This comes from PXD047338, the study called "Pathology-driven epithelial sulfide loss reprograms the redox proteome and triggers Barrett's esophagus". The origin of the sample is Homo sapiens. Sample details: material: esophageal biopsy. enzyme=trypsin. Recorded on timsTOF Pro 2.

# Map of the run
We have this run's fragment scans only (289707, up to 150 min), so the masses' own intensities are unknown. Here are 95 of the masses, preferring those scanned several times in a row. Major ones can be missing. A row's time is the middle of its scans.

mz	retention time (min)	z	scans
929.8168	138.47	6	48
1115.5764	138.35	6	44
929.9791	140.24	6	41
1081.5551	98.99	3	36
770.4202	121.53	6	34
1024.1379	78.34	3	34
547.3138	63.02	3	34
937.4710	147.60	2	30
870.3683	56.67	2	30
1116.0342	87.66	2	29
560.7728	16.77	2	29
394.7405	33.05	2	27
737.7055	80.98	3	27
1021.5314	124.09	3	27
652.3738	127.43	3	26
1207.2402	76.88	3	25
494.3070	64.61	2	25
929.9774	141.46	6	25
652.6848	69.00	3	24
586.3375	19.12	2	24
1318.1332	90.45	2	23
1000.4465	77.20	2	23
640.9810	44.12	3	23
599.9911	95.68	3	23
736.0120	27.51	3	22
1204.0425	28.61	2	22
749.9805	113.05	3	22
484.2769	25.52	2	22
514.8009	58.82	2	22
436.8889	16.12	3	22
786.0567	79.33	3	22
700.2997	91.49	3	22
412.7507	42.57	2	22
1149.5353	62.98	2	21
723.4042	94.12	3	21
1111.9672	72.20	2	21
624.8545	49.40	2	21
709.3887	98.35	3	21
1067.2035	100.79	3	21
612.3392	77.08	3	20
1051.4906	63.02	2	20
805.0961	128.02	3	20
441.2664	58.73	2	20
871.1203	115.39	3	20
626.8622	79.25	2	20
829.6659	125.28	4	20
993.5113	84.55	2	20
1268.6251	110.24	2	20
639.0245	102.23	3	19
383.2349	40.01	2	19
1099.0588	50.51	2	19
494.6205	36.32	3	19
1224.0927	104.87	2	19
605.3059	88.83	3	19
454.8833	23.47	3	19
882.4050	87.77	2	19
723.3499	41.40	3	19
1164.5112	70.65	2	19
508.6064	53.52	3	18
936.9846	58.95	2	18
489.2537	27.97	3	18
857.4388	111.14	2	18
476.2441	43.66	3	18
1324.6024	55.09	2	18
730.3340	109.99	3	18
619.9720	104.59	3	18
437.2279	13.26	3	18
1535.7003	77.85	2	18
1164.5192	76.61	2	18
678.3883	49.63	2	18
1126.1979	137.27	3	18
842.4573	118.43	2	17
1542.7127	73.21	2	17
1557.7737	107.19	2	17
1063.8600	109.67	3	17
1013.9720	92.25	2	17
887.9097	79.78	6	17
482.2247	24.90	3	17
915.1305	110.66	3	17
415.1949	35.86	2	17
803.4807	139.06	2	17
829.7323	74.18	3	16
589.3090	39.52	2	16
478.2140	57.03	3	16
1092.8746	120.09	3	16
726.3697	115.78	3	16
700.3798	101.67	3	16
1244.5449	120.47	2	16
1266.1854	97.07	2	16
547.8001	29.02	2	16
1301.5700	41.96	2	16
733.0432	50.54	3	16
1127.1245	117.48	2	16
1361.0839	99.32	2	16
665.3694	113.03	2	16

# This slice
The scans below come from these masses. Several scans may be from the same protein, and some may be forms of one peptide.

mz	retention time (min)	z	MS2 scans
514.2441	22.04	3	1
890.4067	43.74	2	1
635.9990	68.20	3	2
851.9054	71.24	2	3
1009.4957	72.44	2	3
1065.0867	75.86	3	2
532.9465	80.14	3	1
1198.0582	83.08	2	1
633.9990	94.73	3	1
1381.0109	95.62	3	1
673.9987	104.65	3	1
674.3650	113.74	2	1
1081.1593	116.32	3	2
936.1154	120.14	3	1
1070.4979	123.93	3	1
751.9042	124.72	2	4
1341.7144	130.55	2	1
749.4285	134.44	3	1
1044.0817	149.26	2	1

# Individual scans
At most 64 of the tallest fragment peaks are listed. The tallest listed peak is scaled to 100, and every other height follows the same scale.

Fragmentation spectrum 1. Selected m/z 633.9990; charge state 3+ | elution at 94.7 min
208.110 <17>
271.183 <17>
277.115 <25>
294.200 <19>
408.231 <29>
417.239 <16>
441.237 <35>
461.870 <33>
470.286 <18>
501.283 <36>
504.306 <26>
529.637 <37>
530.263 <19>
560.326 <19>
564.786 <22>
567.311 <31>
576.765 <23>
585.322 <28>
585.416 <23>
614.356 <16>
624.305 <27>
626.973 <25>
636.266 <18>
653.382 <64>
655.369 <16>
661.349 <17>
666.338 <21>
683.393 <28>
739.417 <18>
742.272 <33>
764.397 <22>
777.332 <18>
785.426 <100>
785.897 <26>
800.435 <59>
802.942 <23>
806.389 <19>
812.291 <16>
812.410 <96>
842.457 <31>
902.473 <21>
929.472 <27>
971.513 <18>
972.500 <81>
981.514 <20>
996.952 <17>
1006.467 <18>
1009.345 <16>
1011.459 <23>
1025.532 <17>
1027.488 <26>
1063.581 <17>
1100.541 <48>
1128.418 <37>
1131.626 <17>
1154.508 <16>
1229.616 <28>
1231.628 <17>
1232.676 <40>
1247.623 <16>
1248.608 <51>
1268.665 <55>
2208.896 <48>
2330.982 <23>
Candidates:
1. KVLEDVTGEEFVLFM[+15.9949]K (confidence 90%)
Source protein: Apoptosis inhibitor 5 (API5, Q9BZZ5)
Ion assignments: 567.311 [b5-H2O], 585.322 [b5], 624.305 [b11^2], 653.382 [y5], 785.426 [b7], 800.435 [y6], 842.457 [b8], 929.472 [y7], 971.513 [b9], 1100.541 [b10], 1229.616 [b11-H2O], 1247.623 [b11]

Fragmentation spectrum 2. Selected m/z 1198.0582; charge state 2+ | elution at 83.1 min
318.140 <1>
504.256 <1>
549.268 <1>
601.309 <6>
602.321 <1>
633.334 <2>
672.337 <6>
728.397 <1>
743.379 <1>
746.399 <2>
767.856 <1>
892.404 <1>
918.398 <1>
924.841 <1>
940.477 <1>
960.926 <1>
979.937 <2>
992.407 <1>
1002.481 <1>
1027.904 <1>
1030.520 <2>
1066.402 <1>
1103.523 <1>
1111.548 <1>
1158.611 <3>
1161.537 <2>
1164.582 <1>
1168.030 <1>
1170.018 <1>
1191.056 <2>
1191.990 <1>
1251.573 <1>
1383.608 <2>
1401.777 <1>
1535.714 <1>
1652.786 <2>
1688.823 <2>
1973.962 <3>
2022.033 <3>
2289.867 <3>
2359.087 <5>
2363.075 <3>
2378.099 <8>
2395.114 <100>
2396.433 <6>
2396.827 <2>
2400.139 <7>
Candidates:
1. AYTSPLIDM[+15.9949]FNNPATAAPNSQR (confidence 90%)
Source protein: BAR/IMD domain-containing adapter protein 2-like 1 (BAIAP2L1, Q9UHR4)
Ion assignments: 318.140 [b3-H2O], 504.256 [y4], 601.309 [y5], 633.334 [b6], 672.337 [y6], 728.397 [b7-H2O], 743.379 [y7], 746.399 [b7], 767.856 [y14^2], 1251.573 [b11-H2O], 1383.608 [b12], 1652.786 [b15]

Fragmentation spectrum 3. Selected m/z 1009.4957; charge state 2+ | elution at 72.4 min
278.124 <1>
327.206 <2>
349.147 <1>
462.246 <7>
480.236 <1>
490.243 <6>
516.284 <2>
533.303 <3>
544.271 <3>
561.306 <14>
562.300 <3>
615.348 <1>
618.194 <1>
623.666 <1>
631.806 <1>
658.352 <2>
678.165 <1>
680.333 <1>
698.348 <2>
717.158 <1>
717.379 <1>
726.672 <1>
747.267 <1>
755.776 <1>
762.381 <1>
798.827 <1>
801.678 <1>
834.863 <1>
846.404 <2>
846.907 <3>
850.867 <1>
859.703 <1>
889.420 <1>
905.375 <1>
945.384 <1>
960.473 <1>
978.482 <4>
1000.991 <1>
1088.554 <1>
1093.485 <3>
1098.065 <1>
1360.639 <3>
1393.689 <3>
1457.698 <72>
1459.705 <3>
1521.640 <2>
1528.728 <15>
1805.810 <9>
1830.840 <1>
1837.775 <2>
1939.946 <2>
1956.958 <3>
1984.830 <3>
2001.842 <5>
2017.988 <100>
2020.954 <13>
Candidates:
1. VLNYAPGPLDTDM[+15.9949]QQLAR (confidence 90%)
Source protein: Sepiapterin reductase (SPR, P35270)
Ion assignments: 327.206 [b3], 349.147 [internal NYA], 533.303 [a5], 544.271 [b5-NH3], 561.306 [b5], 615.348 [y5], 658.352 [b6], 698.348 [b7-NH3], 762.381 [y6], 846.404 [y15^2], 846.907 [y15^2 M+1], 960.473 [y8-H2O], 978.482 [y8], 1000.991 [p-NH3^2], 1093.485 [y9], 1360.639 [y12], 1457.698 [y13], 1528.728 [y14], 1805.810 [y16], 2017.988 [p]

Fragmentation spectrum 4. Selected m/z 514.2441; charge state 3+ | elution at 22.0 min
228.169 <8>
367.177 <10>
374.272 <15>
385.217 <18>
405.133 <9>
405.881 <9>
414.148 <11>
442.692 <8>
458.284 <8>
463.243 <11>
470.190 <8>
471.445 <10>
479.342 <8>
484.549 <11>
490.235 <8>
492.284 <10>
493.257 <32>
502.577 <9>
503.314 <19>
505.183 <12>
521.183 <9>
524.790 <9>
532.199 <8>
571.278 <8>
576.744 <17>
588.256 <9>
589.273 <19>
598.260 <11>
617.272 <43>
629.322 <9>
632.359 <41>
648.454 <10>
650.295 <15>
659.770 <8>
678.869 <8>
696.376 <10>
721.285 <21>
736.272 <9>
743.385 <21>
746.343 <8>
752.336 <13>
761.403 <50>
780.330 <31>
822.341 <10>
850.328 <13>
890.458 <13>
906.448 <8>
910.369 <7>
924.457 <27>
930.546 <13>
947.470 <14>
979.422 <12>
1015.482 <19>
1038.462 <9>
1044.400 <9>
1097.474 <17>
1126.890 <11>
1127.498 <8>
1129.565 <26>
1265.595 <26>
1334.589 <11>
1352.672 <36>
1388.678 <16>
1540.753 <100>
Candidates:
1. STSHGFYEEEVKK (confidence 99%)
Source protein: Ethylmalonyl-CoA decarboxylase (ECHDC1, Q9NTX5)
Ion assignments: 374.272 [y3], 470.190 [b5], 503.314 [y4], 589.273 [a6], 617.272 [b6], 632.359 [y5], 743.385 [y6-H2O], 752.336 [a7], 761.403 [y6], 780.330 [b7], 906.448 [y7-H2O], 924.457 [y7], 1265.595 [y10], 1352.672 [y11]

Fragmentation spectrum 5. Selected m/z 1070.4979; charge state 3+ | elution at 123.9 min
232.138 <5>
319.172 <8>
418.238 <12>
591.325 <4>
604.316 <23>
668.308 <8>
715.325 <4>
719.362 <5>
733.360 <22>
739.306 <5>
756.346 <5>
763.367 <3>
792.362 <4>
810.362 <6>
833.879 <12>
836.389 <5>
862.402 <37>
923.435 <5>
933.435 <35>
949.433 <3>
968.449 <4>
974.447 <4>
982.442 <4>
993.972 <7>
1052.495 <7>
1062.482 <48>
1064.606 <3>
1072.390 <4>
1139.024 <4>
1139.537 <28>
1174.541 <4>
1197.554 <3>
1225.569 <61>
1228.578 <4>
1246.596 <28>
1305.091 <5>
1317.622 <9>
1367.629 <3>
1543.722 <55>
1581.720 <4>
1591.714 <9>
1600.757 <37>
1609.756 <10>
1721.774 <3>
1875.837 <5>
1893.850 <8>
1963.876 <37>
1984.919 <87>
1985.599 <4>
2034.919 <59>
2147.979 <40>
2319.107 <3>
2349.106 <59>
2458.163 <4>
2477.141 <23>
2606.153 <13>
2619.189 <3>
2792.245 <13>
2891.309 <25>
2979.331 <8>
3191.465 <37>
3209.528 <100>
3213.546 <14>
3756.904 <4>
Candidates:
1. KSDLFQDDLYPDTAGPEAALEAEEWVSGR (confidence 99%)
Source protein: Coronin-1B (CORO1B, Q9BR76)
Ion assignments: 232.138 [y2], 319.172 [y3], 418.238 [y4], 604.316 [y5], 715.325 [y13-NH3^2], 719.362 [b6], 733.360 [y6], 763.367 [y14-H2O^2], 792.362 [y15-NH3^2], 833.879 [b15^2], 836.389 [y16^2], 862.402 [y7], 933.435 [y8], 949.433 [b8], 982.442 [b18^2], 1062.482 [y9], 1139.024 [b21^2], 1174.541 [b22^2], 1225.569 [b10], 1228.578 [y11-H2O], 1246.596 [y11], 1317.622 [y12], 1543.722 [y14], 1591.714 [b14-H2O], 1600.757 [y15], 1609.756 [b14], 1875.837 [b17-NH3], 1963.876 [b18], 1984.919 [y19], 2034.919 [b19], 2147.979 [b20], 2477.141 [b23], 2606.153 [b24], 2619.189 [y24], 2792.245 [b25], 2891.309 [b26]

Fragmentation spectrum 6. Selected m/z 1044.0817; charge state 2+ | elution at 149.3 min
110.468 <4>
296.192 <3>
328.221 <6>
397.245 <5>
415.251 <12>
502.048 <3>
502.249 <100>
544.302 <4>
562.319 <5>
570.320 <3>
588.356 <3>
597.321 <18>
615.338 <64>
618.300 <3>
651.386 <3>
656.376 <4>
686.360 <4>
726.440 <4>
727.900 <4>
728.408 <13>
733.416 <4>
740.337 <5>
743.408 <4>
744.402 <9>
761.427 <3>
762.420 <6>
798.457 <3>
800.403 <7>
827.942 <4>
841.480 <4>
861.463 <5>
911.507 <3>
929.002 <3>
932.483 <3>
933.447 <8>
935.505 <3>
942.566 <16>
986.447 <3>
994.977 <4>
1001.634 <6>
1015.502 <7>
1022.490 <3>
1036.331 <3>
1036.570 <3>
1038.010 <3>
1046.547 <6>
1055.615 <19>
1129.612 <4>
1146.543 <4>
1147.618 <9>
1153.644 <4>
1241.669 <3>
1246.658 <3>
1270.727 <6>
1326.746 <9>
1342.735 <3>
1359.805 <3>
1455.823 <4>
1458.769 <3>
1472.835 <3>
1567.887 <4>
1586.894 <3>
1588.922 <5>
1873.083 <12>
Candidates:
1. TLLSFAQGDVITLLIPEEK (confidence 99%)
Source protein: BAR/IMD domain-containing adapter protein 2-like 1 (BAIAP2L1, Q9UHR4)
Ion assignments: 328.221 [b3], 397.245 [b4-H2O], 415.251 [b4], 502.249 [y4], 544.302 [b5-H2O], 562.319 [b5], 597.321 [y5-H2O], 615.338 [y5], 727.900 [y13^2], 728.408 [y6], 733.416 [a7], 743.408 [b7-H2O], 744.402 [b7-NH3], 761.427 [b7], 827.942 [y15-H2O^2], 933.447 [b9], 942.566 [y8], 1015.502 [b10-NH3], 1055.615 [y9], 1246.658 [b12], 1326.746 [y12], 1342.735 [b13-NH3], 1455.823 [b14-NH3], 1472.835 [b14], 1567.887 [b15-H2O]

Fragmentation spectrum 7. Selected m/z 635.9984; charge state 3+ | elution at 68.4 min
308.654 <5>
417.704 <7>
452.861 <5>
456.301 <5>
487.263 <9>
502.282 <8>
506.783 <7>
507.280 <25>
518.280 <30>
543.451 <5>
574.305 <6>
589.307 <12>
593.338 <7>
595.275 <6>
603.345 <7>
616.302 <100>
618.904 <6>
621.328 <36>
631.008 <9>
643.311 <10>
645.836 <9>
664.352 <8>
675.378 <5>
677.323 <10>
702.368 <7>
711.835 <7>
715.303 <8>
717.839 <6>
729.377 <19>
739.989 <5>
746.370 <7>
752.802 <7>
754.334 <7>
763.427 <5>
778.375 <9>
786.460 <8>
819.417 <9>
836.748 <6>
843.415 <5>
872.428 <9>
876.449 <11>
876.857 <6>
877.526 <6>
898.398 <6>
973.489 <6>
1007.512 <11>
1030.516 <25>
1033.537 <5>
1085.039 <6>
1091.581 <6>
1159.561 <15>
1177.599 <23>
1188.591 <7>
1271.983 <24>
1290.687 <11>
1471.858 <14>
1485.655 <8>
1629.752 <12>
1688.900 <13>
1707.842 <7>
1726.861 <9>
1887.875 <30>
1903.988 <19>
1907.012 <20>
Candidates:
1. RTYVTPPGTGFLPGDTAR (confidence 90%)
Source protein: tRNA N6-adenosine threonylcarbamoyltransferase (OSGEP, Q9NPF4)
Ion assignments: 308.654 [y6^2], 487.263 [b9^2], 502.282 [b4-H2O], 589.307 [b11^2], 593.338 [a5], 616.302 [y6], 621.328 [b5], 645.836 [b12^2], 729.377 [y7], 876.449 [y8], 973.489 [b9], 1030.516 [b10], 1159.561 [b11-H2O], 1177.599 [b11], 1188.591 [y12], 1290.687 [b12]

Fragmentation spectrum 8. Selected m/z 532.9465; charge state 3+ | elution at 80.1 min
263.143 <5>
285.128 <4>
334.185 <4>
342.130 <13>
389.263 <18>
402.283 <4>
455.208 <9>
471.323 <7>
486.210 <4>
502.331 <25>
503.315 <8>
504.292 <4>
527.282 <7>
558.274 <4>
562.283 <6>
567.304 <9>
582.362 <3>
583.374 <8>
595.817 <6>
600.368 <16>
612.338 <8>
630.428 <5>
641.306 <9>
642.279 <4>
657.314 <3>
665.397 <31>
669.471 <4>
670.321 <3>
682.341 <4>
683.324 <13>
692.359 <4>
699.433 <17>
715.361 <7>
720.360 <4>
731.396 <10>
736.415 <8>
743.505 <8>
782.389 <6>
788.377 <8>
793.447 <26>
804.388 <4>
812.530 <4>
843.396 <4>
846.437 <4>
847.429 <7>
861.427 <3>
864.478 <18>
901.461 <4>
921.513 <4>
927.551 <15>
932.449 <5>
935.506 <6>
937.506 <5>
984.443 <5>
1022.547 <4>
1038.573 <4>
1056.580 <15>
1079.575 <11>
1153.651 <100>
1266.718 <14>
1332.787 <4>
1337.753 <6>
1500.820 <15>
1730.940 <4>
Candidates:
1. SIIGM[+15.9949]GTGAGAYILTR (confidence 99%)
Source protein: Protein NDRG1 (NDRG1, Q92597)
Ion assignments: 502.331 [y4], 527.282 [p-NH3^3], 665.397 [y5], 793.447 [y7], 804.388 [b9], 843.396 [b10-H2O], 861.427 [b10], 864.478 [y8], 921.513 [y9], 932.449 [b11], 1022.547 [y10], 1079.575 [y11]

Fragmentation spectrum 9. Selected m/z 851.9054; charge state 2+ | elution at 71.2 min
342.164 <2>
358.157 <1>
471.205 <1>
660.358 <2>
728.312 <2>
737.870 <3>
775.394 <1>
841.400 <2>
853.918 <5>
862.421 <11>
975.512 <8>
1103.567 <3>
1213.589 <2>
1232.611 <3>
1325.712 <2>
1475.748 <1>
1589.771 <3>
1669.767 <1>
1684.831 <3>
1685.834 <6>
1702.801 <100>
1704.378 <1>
Candidates:
1. [+42.0106]-ADLEEQLSDEEKVR (confidence 99%)
Source protein: F-actin-capping protein subunit alpha-2 (CAPZA2, P47755)
Ion assignments: 342.164 [b3], 471.205 [b4], 660.358 [y5], 728.312 [b6], 737.870 [y12^2], 775.394 [y6], 841.400 [b7], 862.421 [y7], 975.512 [y8], 1103.567 [y9], 1232.611 [y10], 1589.771 [y13], 1702.801 [p]

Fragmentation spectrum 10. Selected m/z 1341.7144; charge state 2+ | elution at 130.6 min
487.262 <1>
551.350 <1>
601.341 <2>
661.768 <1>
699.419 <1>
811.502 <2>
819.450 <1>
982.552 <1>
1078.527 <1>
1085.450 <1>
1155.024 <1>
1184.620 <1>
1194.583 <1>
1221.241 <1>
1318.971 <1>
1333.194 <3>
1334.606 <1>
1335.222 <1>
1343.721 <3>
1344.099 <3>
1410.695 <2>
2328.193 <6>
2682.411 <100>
Candidates:
1. LQLPVFLQQM[+15.9949]QNPESLSILTNPR (confidence 60%)
Source protein: Ubiquilin-4 (UBQLN4, Q9NRR5), if the peptide is right
Ion assignments: 487.262 [y4], 551.350 [b5], 811.502 [b7], 982.552 [y9-H2O], 1333.194 [p-NH3^2], 2328.193 [y20]

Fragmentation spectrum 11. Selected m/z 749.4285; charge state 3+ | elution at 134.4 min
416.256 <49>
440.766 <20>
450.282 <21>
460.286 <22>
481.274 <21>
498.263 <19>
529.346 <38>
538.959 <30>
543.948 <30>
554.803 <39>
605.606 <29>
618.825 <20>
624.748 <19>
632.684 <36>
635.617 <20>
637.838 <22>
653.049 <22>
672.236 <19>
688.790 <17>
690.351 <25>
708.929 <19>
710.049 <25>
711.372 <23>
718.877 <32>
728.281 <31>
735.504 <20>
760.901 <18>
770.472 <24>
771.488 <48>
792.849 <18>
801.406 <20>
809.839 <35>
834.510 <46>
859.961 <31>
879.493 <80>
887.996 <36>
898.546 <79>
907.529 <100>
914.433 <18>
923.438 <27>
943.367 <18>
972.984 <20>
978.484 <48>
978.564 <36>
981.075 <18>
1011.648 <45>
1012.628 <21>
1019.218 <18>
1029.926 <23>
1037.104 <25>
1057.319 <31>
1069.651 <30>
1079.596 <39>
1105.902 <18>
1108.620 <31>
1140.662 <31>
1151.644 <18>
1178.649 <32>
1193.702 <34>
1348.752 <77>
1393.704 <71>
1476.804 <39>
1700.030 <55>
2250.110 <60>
Candidates:
1. VVRVPADLGAEAGLQQLLGALR (confidence 90%)
Source protein: Sepiapterin reductase (SPR, P35270)
Ion assignments: 416.256 [y4], 481.274 [b10-NH3^2], 529.346 [y5], 887.996 [y18-H2O^2], 898.546 [y8], 907.529 [b9], 978.564 [b10], 1011.648 [y9], 1178.649 [b12], 1348.752 [b14], 1476.804 [b15]

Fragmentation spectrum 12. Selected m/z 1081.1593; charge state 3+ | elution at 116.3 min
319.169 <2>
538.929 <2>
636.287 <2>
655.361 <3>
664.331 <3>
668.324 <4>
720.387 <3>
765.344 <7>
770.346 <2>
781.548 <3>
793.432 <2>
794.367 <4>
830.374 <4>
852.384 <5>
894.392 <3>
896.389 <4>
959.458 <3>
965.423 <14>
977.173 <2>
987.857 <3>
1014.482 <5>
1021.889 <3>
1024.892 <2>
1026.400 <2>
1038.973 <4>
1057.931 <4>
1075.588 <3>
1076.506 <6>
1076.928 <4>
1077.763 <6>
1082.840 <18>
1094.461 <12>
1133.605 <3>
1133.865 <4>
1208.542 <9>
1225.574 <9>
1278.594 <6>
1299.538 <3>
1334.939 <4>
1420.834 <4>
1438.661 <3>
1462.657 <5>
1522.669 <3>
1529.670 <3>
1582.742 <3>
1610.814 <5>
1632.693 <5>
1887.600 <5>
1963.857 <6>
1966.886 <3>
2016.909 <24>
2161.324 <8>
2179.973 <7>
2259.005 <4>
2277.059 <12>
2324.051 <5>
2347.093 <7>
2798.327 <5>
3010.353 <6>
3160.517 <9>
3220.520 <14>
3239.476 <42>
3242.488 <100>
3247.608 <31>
Candidates:
1. KSDLFQDDLYPDTAGPEAALEAEEW[+31.9898]VSGR (confidence 35%)
Source protein: Coronin-1B (CORO1B, Q9BR76), if the peptide is right
Ion assignments: 319.169 [y3], 765.344 [y6], 852.384 [y16^2], 894.392 [y7], 965.423 [y8], 1094.461 [y9], 1208.542 [b10-NH3], 1225.574 [b10], 1278.594 [y11], 1963.857 [b18], 2016.909 [y19], 2179.973 [y20], 2259.005 [b21-H2O], 2277.059 [b21], 3010.353 [b27]

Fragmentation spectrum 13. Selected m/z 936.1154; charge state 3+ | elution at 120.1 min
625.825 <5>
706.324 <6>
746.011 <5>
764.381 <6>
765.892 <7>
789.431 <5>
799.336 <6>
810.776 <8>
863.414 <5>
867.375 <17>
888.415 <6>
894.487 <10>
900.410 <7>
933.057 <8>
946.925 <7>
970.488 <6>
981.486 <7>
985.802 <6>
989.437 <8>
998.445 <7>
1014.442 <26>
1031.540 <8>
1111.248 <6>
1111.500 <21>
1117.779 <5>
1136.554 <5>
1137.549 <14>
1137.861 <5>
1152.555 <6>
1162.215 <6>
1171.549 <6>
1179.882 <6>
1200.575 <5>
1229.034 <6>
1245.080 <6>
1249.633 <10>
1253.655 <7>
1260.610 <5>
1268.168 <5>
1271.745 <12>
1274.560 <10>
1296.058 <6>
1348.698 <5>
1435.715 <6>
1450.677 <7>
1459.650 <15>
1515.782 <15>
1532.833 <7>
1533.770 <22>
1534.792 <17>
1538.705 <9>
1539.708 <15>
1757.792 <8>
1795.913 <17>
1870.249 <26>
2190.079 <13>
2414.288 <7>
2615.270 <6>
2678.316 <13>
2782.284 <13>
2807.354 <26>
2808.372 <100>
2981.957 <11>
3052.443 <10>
Candidates:
1. GQLTTDQVFPYPSVLNEEQTQFLK, carrying an aluminium ion in place of three protons (+23.958 Da) at an undetermined site (confidence 40%)
Source protein: Very long-chain specific acyl-CoA dehydrogenase, mitochondrial (ACADVL, P49748), if the peptide is right
Ion assignments: 867.375 [b8], 970.488 [y16^2], 1014.442 [b9], 1111.500 [b10], 1136.554 [y9], 1249.633 [y10], 1274.560 [b11], 1348.698 [y11], 1435.715 [y12], 1515.782 [y13-NH3], 1539.708 [b14-H2O]

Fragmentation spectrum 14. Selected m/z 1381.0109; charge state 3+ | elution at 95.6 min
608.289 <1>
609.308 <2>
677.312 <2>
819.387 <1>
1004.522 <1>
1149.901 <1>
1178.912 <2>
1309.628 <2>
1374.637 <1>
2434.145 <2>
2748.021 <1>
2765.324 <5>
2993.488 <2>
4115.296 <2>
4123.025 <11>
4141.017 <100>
Candidates:
1. M[+15.9949]IAVTKSAESPQDAADLFTDLENAFQGKIDAAYFETSK picked at isotope +2 (confidence 45%)
2. MIAVTKSAESP[+15.9949]QDAADLFTDLENAFQGKIDAAYFETSK picked at isotope +2 (confidence 10%)
The doubt is over which residue is modified.
Source protein: Gamma-tubulin complex component 3 (TUBGCP3, Q96CW5), if the peptide is right
Ion assignments for the first candidate: 1374.637 [b13], 2765.324 [y25]

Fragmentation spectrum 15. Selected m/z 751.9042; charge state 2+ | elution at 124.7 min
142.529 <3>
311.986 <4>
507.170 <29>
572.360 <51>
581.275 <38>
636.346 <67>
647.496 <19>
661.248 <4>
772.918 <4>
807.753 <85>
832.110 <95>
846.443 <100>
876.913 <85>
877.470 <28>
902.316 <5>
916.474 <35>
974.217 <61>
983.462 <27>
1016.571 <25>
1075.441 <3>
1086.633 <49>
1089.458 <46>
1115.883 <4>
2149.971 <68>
Candidates: unassigned

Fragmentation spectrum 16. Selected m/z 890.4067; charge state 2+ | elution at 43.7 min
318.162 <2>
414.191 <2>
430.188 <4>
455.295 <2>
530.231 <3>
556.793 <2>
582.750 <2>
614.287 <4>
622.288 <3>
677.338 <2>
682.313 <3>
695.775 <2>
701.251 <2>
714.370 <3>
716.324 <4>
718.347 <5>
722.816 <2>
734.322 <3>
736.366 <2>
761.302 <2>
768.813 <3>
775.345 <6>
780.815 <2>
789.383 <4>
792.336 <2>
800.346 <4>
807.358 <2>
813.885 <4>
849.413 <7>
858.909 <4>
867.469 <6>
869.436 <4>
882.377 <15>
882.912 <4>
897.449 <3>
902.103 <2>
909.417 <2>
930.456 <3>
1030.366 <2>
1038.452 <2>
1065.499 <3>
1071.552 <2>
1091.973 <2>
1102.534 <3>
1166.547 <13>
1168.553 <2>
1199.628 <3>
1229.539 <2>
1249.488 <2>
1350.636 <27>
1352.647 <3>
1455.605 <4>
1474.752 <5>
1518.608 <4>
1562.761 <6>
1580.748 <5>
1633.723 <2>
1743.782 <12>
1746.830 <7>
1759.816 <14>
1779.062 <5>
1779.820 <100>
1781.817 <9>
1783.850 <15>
Candidates:
1. ISNDPSPGYNIEQM[+15.9949]AK (confidence 90%)
Source protein: tRNA N6-adenosine threonylcarbamoyltransferase (OSGEP, Q9NPF4)
Ion assignments: 430.188 [b4], 614.287 [b6], 622.288 [y5], 718.347 [y6-NH3], 849.413 [y7], 1166.547 [y10], 1350.636 [y12], 1633.723 [b15], 1779.820 [p]

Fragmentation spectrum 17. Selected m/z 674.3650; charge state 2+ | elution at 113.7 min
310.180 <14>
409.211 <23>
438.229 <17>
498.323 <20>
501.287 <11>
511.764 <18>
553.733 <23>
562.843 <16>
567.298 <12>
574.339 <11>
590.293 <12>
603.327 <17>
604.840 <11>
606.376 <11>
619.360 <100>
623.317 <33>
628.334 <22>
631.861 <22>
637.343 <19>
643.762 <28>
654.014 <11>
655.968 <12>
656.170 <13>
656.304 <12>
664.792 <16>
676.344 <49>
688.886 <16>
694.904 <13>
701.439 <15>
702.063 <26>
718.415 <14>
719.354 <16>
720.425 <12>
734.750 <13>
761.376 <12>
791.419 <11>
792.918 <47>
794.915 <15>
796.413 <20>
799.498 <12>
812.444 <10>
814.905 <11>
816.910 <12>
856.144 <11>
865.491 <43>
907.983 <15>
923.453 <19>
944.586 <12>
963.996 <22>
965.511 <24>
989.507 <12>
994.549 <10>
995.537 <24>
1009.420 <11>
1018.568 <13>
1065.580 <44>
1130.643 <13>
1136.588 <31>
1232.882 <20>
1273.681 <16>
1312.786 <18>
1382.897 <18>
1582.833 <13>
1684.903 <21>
Candidates: unknown

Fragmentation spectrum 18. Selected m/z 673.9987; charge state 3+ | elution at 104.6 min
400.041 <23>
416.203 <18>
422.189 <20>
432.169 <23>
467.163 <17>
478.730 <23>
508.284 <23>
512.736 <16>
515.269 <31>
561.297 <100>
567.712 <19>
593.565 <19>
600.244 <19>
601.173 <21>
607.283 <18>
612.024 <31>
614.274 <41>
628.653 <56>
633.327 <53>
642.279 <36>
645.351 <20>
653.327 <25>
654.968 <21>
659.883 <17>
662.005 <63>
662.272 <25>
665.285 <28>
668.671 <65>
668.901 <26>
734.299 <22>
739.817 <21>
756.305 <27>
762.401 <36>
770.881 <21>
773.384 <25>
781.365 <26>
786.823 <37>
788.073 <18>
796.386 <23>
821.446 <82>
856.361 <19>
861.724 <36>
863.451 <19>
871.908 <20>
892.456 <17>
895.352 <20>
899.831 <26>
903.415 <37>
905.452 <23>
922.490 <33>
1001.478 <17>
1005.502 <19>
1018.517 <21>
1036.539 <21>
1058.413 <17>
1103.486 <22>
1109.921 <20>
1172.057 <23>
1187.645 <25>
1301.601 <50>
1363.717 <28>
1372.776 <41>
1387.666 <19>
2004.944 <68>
Candidates:
1. GHPDLIM[+15.9949]GFNTFLPPGYK (confidence 90%)
Source protein: Paired amphipathic helix protein Sin3a (SIN3A, Q96ST3)
Ion assignments: 561.297 [y5], 633.327 [b6], 665.285 [b12-NH3^2], 773.384 [b8-CH4SO], 821.446 [y7], 905.452 [y8-NH3], 922.490 [y8], 1018.517 [y9-H2O], 1036.539 [y9], 1387.666 [y12]

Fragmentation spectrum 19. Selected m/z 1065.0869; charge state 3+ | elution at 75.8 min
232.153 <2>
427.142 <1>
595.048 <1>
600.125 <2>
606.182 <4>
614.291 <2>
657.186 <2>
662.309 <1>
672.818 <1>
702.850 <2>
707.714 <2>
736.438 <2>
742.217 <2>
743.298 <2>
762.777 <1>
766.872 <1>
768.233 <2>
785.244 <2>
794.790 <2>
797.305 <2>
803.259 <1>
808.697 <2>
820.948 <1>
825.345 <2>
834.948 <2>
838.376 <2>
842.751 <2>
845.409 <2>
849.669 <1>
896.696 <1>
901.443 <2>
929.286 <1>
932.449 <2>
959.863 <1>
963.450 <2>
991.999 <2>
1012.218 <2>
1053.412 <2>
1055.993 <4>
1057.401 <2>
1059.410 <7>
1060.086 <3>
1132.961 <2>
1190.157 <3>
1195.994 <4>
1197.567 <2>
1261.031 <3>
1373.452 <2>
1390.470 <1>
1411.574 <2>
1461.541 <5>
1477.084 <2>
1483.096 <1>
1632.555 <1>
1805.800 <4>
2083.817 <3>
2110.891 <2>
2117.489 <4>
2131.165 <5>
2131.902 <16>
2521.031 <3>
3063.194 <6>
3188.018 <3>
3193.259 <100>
Candidates: unidentified

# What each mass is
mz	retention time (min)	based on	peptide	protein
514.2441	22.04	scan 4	STSHGFYEEEVKK	ECHDC1
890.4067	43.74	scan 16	ISNDPSPGYNIEQM[+15.9949]AK	OSGEP
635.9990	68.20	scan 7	RTYVTPPGTGFLPGDTAR	OSGEP
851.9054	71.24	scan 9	[+42.0106]-ADLEEQLSDEEKVR	CAPZA2
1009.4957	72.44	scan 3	VLNYAPGPLDTDM[+15.9949]QQLAR	SPR
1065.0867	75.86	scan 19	not assigned	-
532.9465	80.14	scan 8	SIIGM[+15.9949]GTGAGAYILTR	NDRG1
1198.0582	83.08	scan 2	AYTSPLIDM[+15.9949]FNNPATAAPNSQR	BAIAP2L1
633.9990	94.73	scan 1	KVLEDVTGEEFVLFM[+15.9949]K	API5
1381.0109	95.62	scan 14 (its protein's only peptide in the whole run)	M[+15.9949]IAVTKSAESPQDAADLFTDLENAFQGKIDAAYFETSK picked at isotope +2 (only a guess)	TUBGCP3, if the peptide is right (rests on one peptide)
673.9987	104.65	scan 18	GHPDLIM[+15.9949]GFNTFLPPGYK	SIN3A
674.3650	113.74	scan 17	not assigned	-
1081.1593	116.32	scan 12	KSDLFQDDLYPDTAGPEAALEAEEW[+31.9898]VSGR (only a guess)	CORO1B, if the peptide is right
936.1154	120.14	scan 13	GQLTTDQVFPYPSVLNEEQTQFLK plus an aluminium ion in place of three protons (+23.958 Da), site not determined (only a guess)	ACADVL, if the peptide is right
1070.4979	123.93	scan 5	KSDLFQDDLYPDTAGPEAALEAEEWVSGR	CORO1B
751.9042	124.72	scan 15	not assigned	-
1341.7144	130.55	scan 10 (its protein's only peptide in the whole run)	LQLPVFLQQM[+15.9949]QNPESLSILTNPR (uncertain)	UBQLN4, if the peptide is right (rests on one peptide)
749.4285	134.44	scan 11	VVRVPADLGAEAGLQQLLGALR	SPR
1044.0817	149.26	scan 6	TLLSFAQGDVITLLIPEEK	BAIAP2L1

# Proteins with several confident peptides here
- Scans 2 and 6: 2 peptides of BAR/IMD domain-containing adapter protein 2-like 1 (BAIAP2L1, Q9UHR4). These scans cover residues 292-313 and 357-375 of its 511 residues.
- Scans 3 and 11: 2 peptides of Sepiapterin reductase (SPR, P35270). These scans cover residues 63-84 and 193-210 of its 261 residues.
- Scans 7 and 16: 2 peptides of tRNA N6-adenosine threonylcarbamoyltransferase (OSGEP, Q9NPF4). These scans cover residues 30-47 and 170-185 of its 335 residues.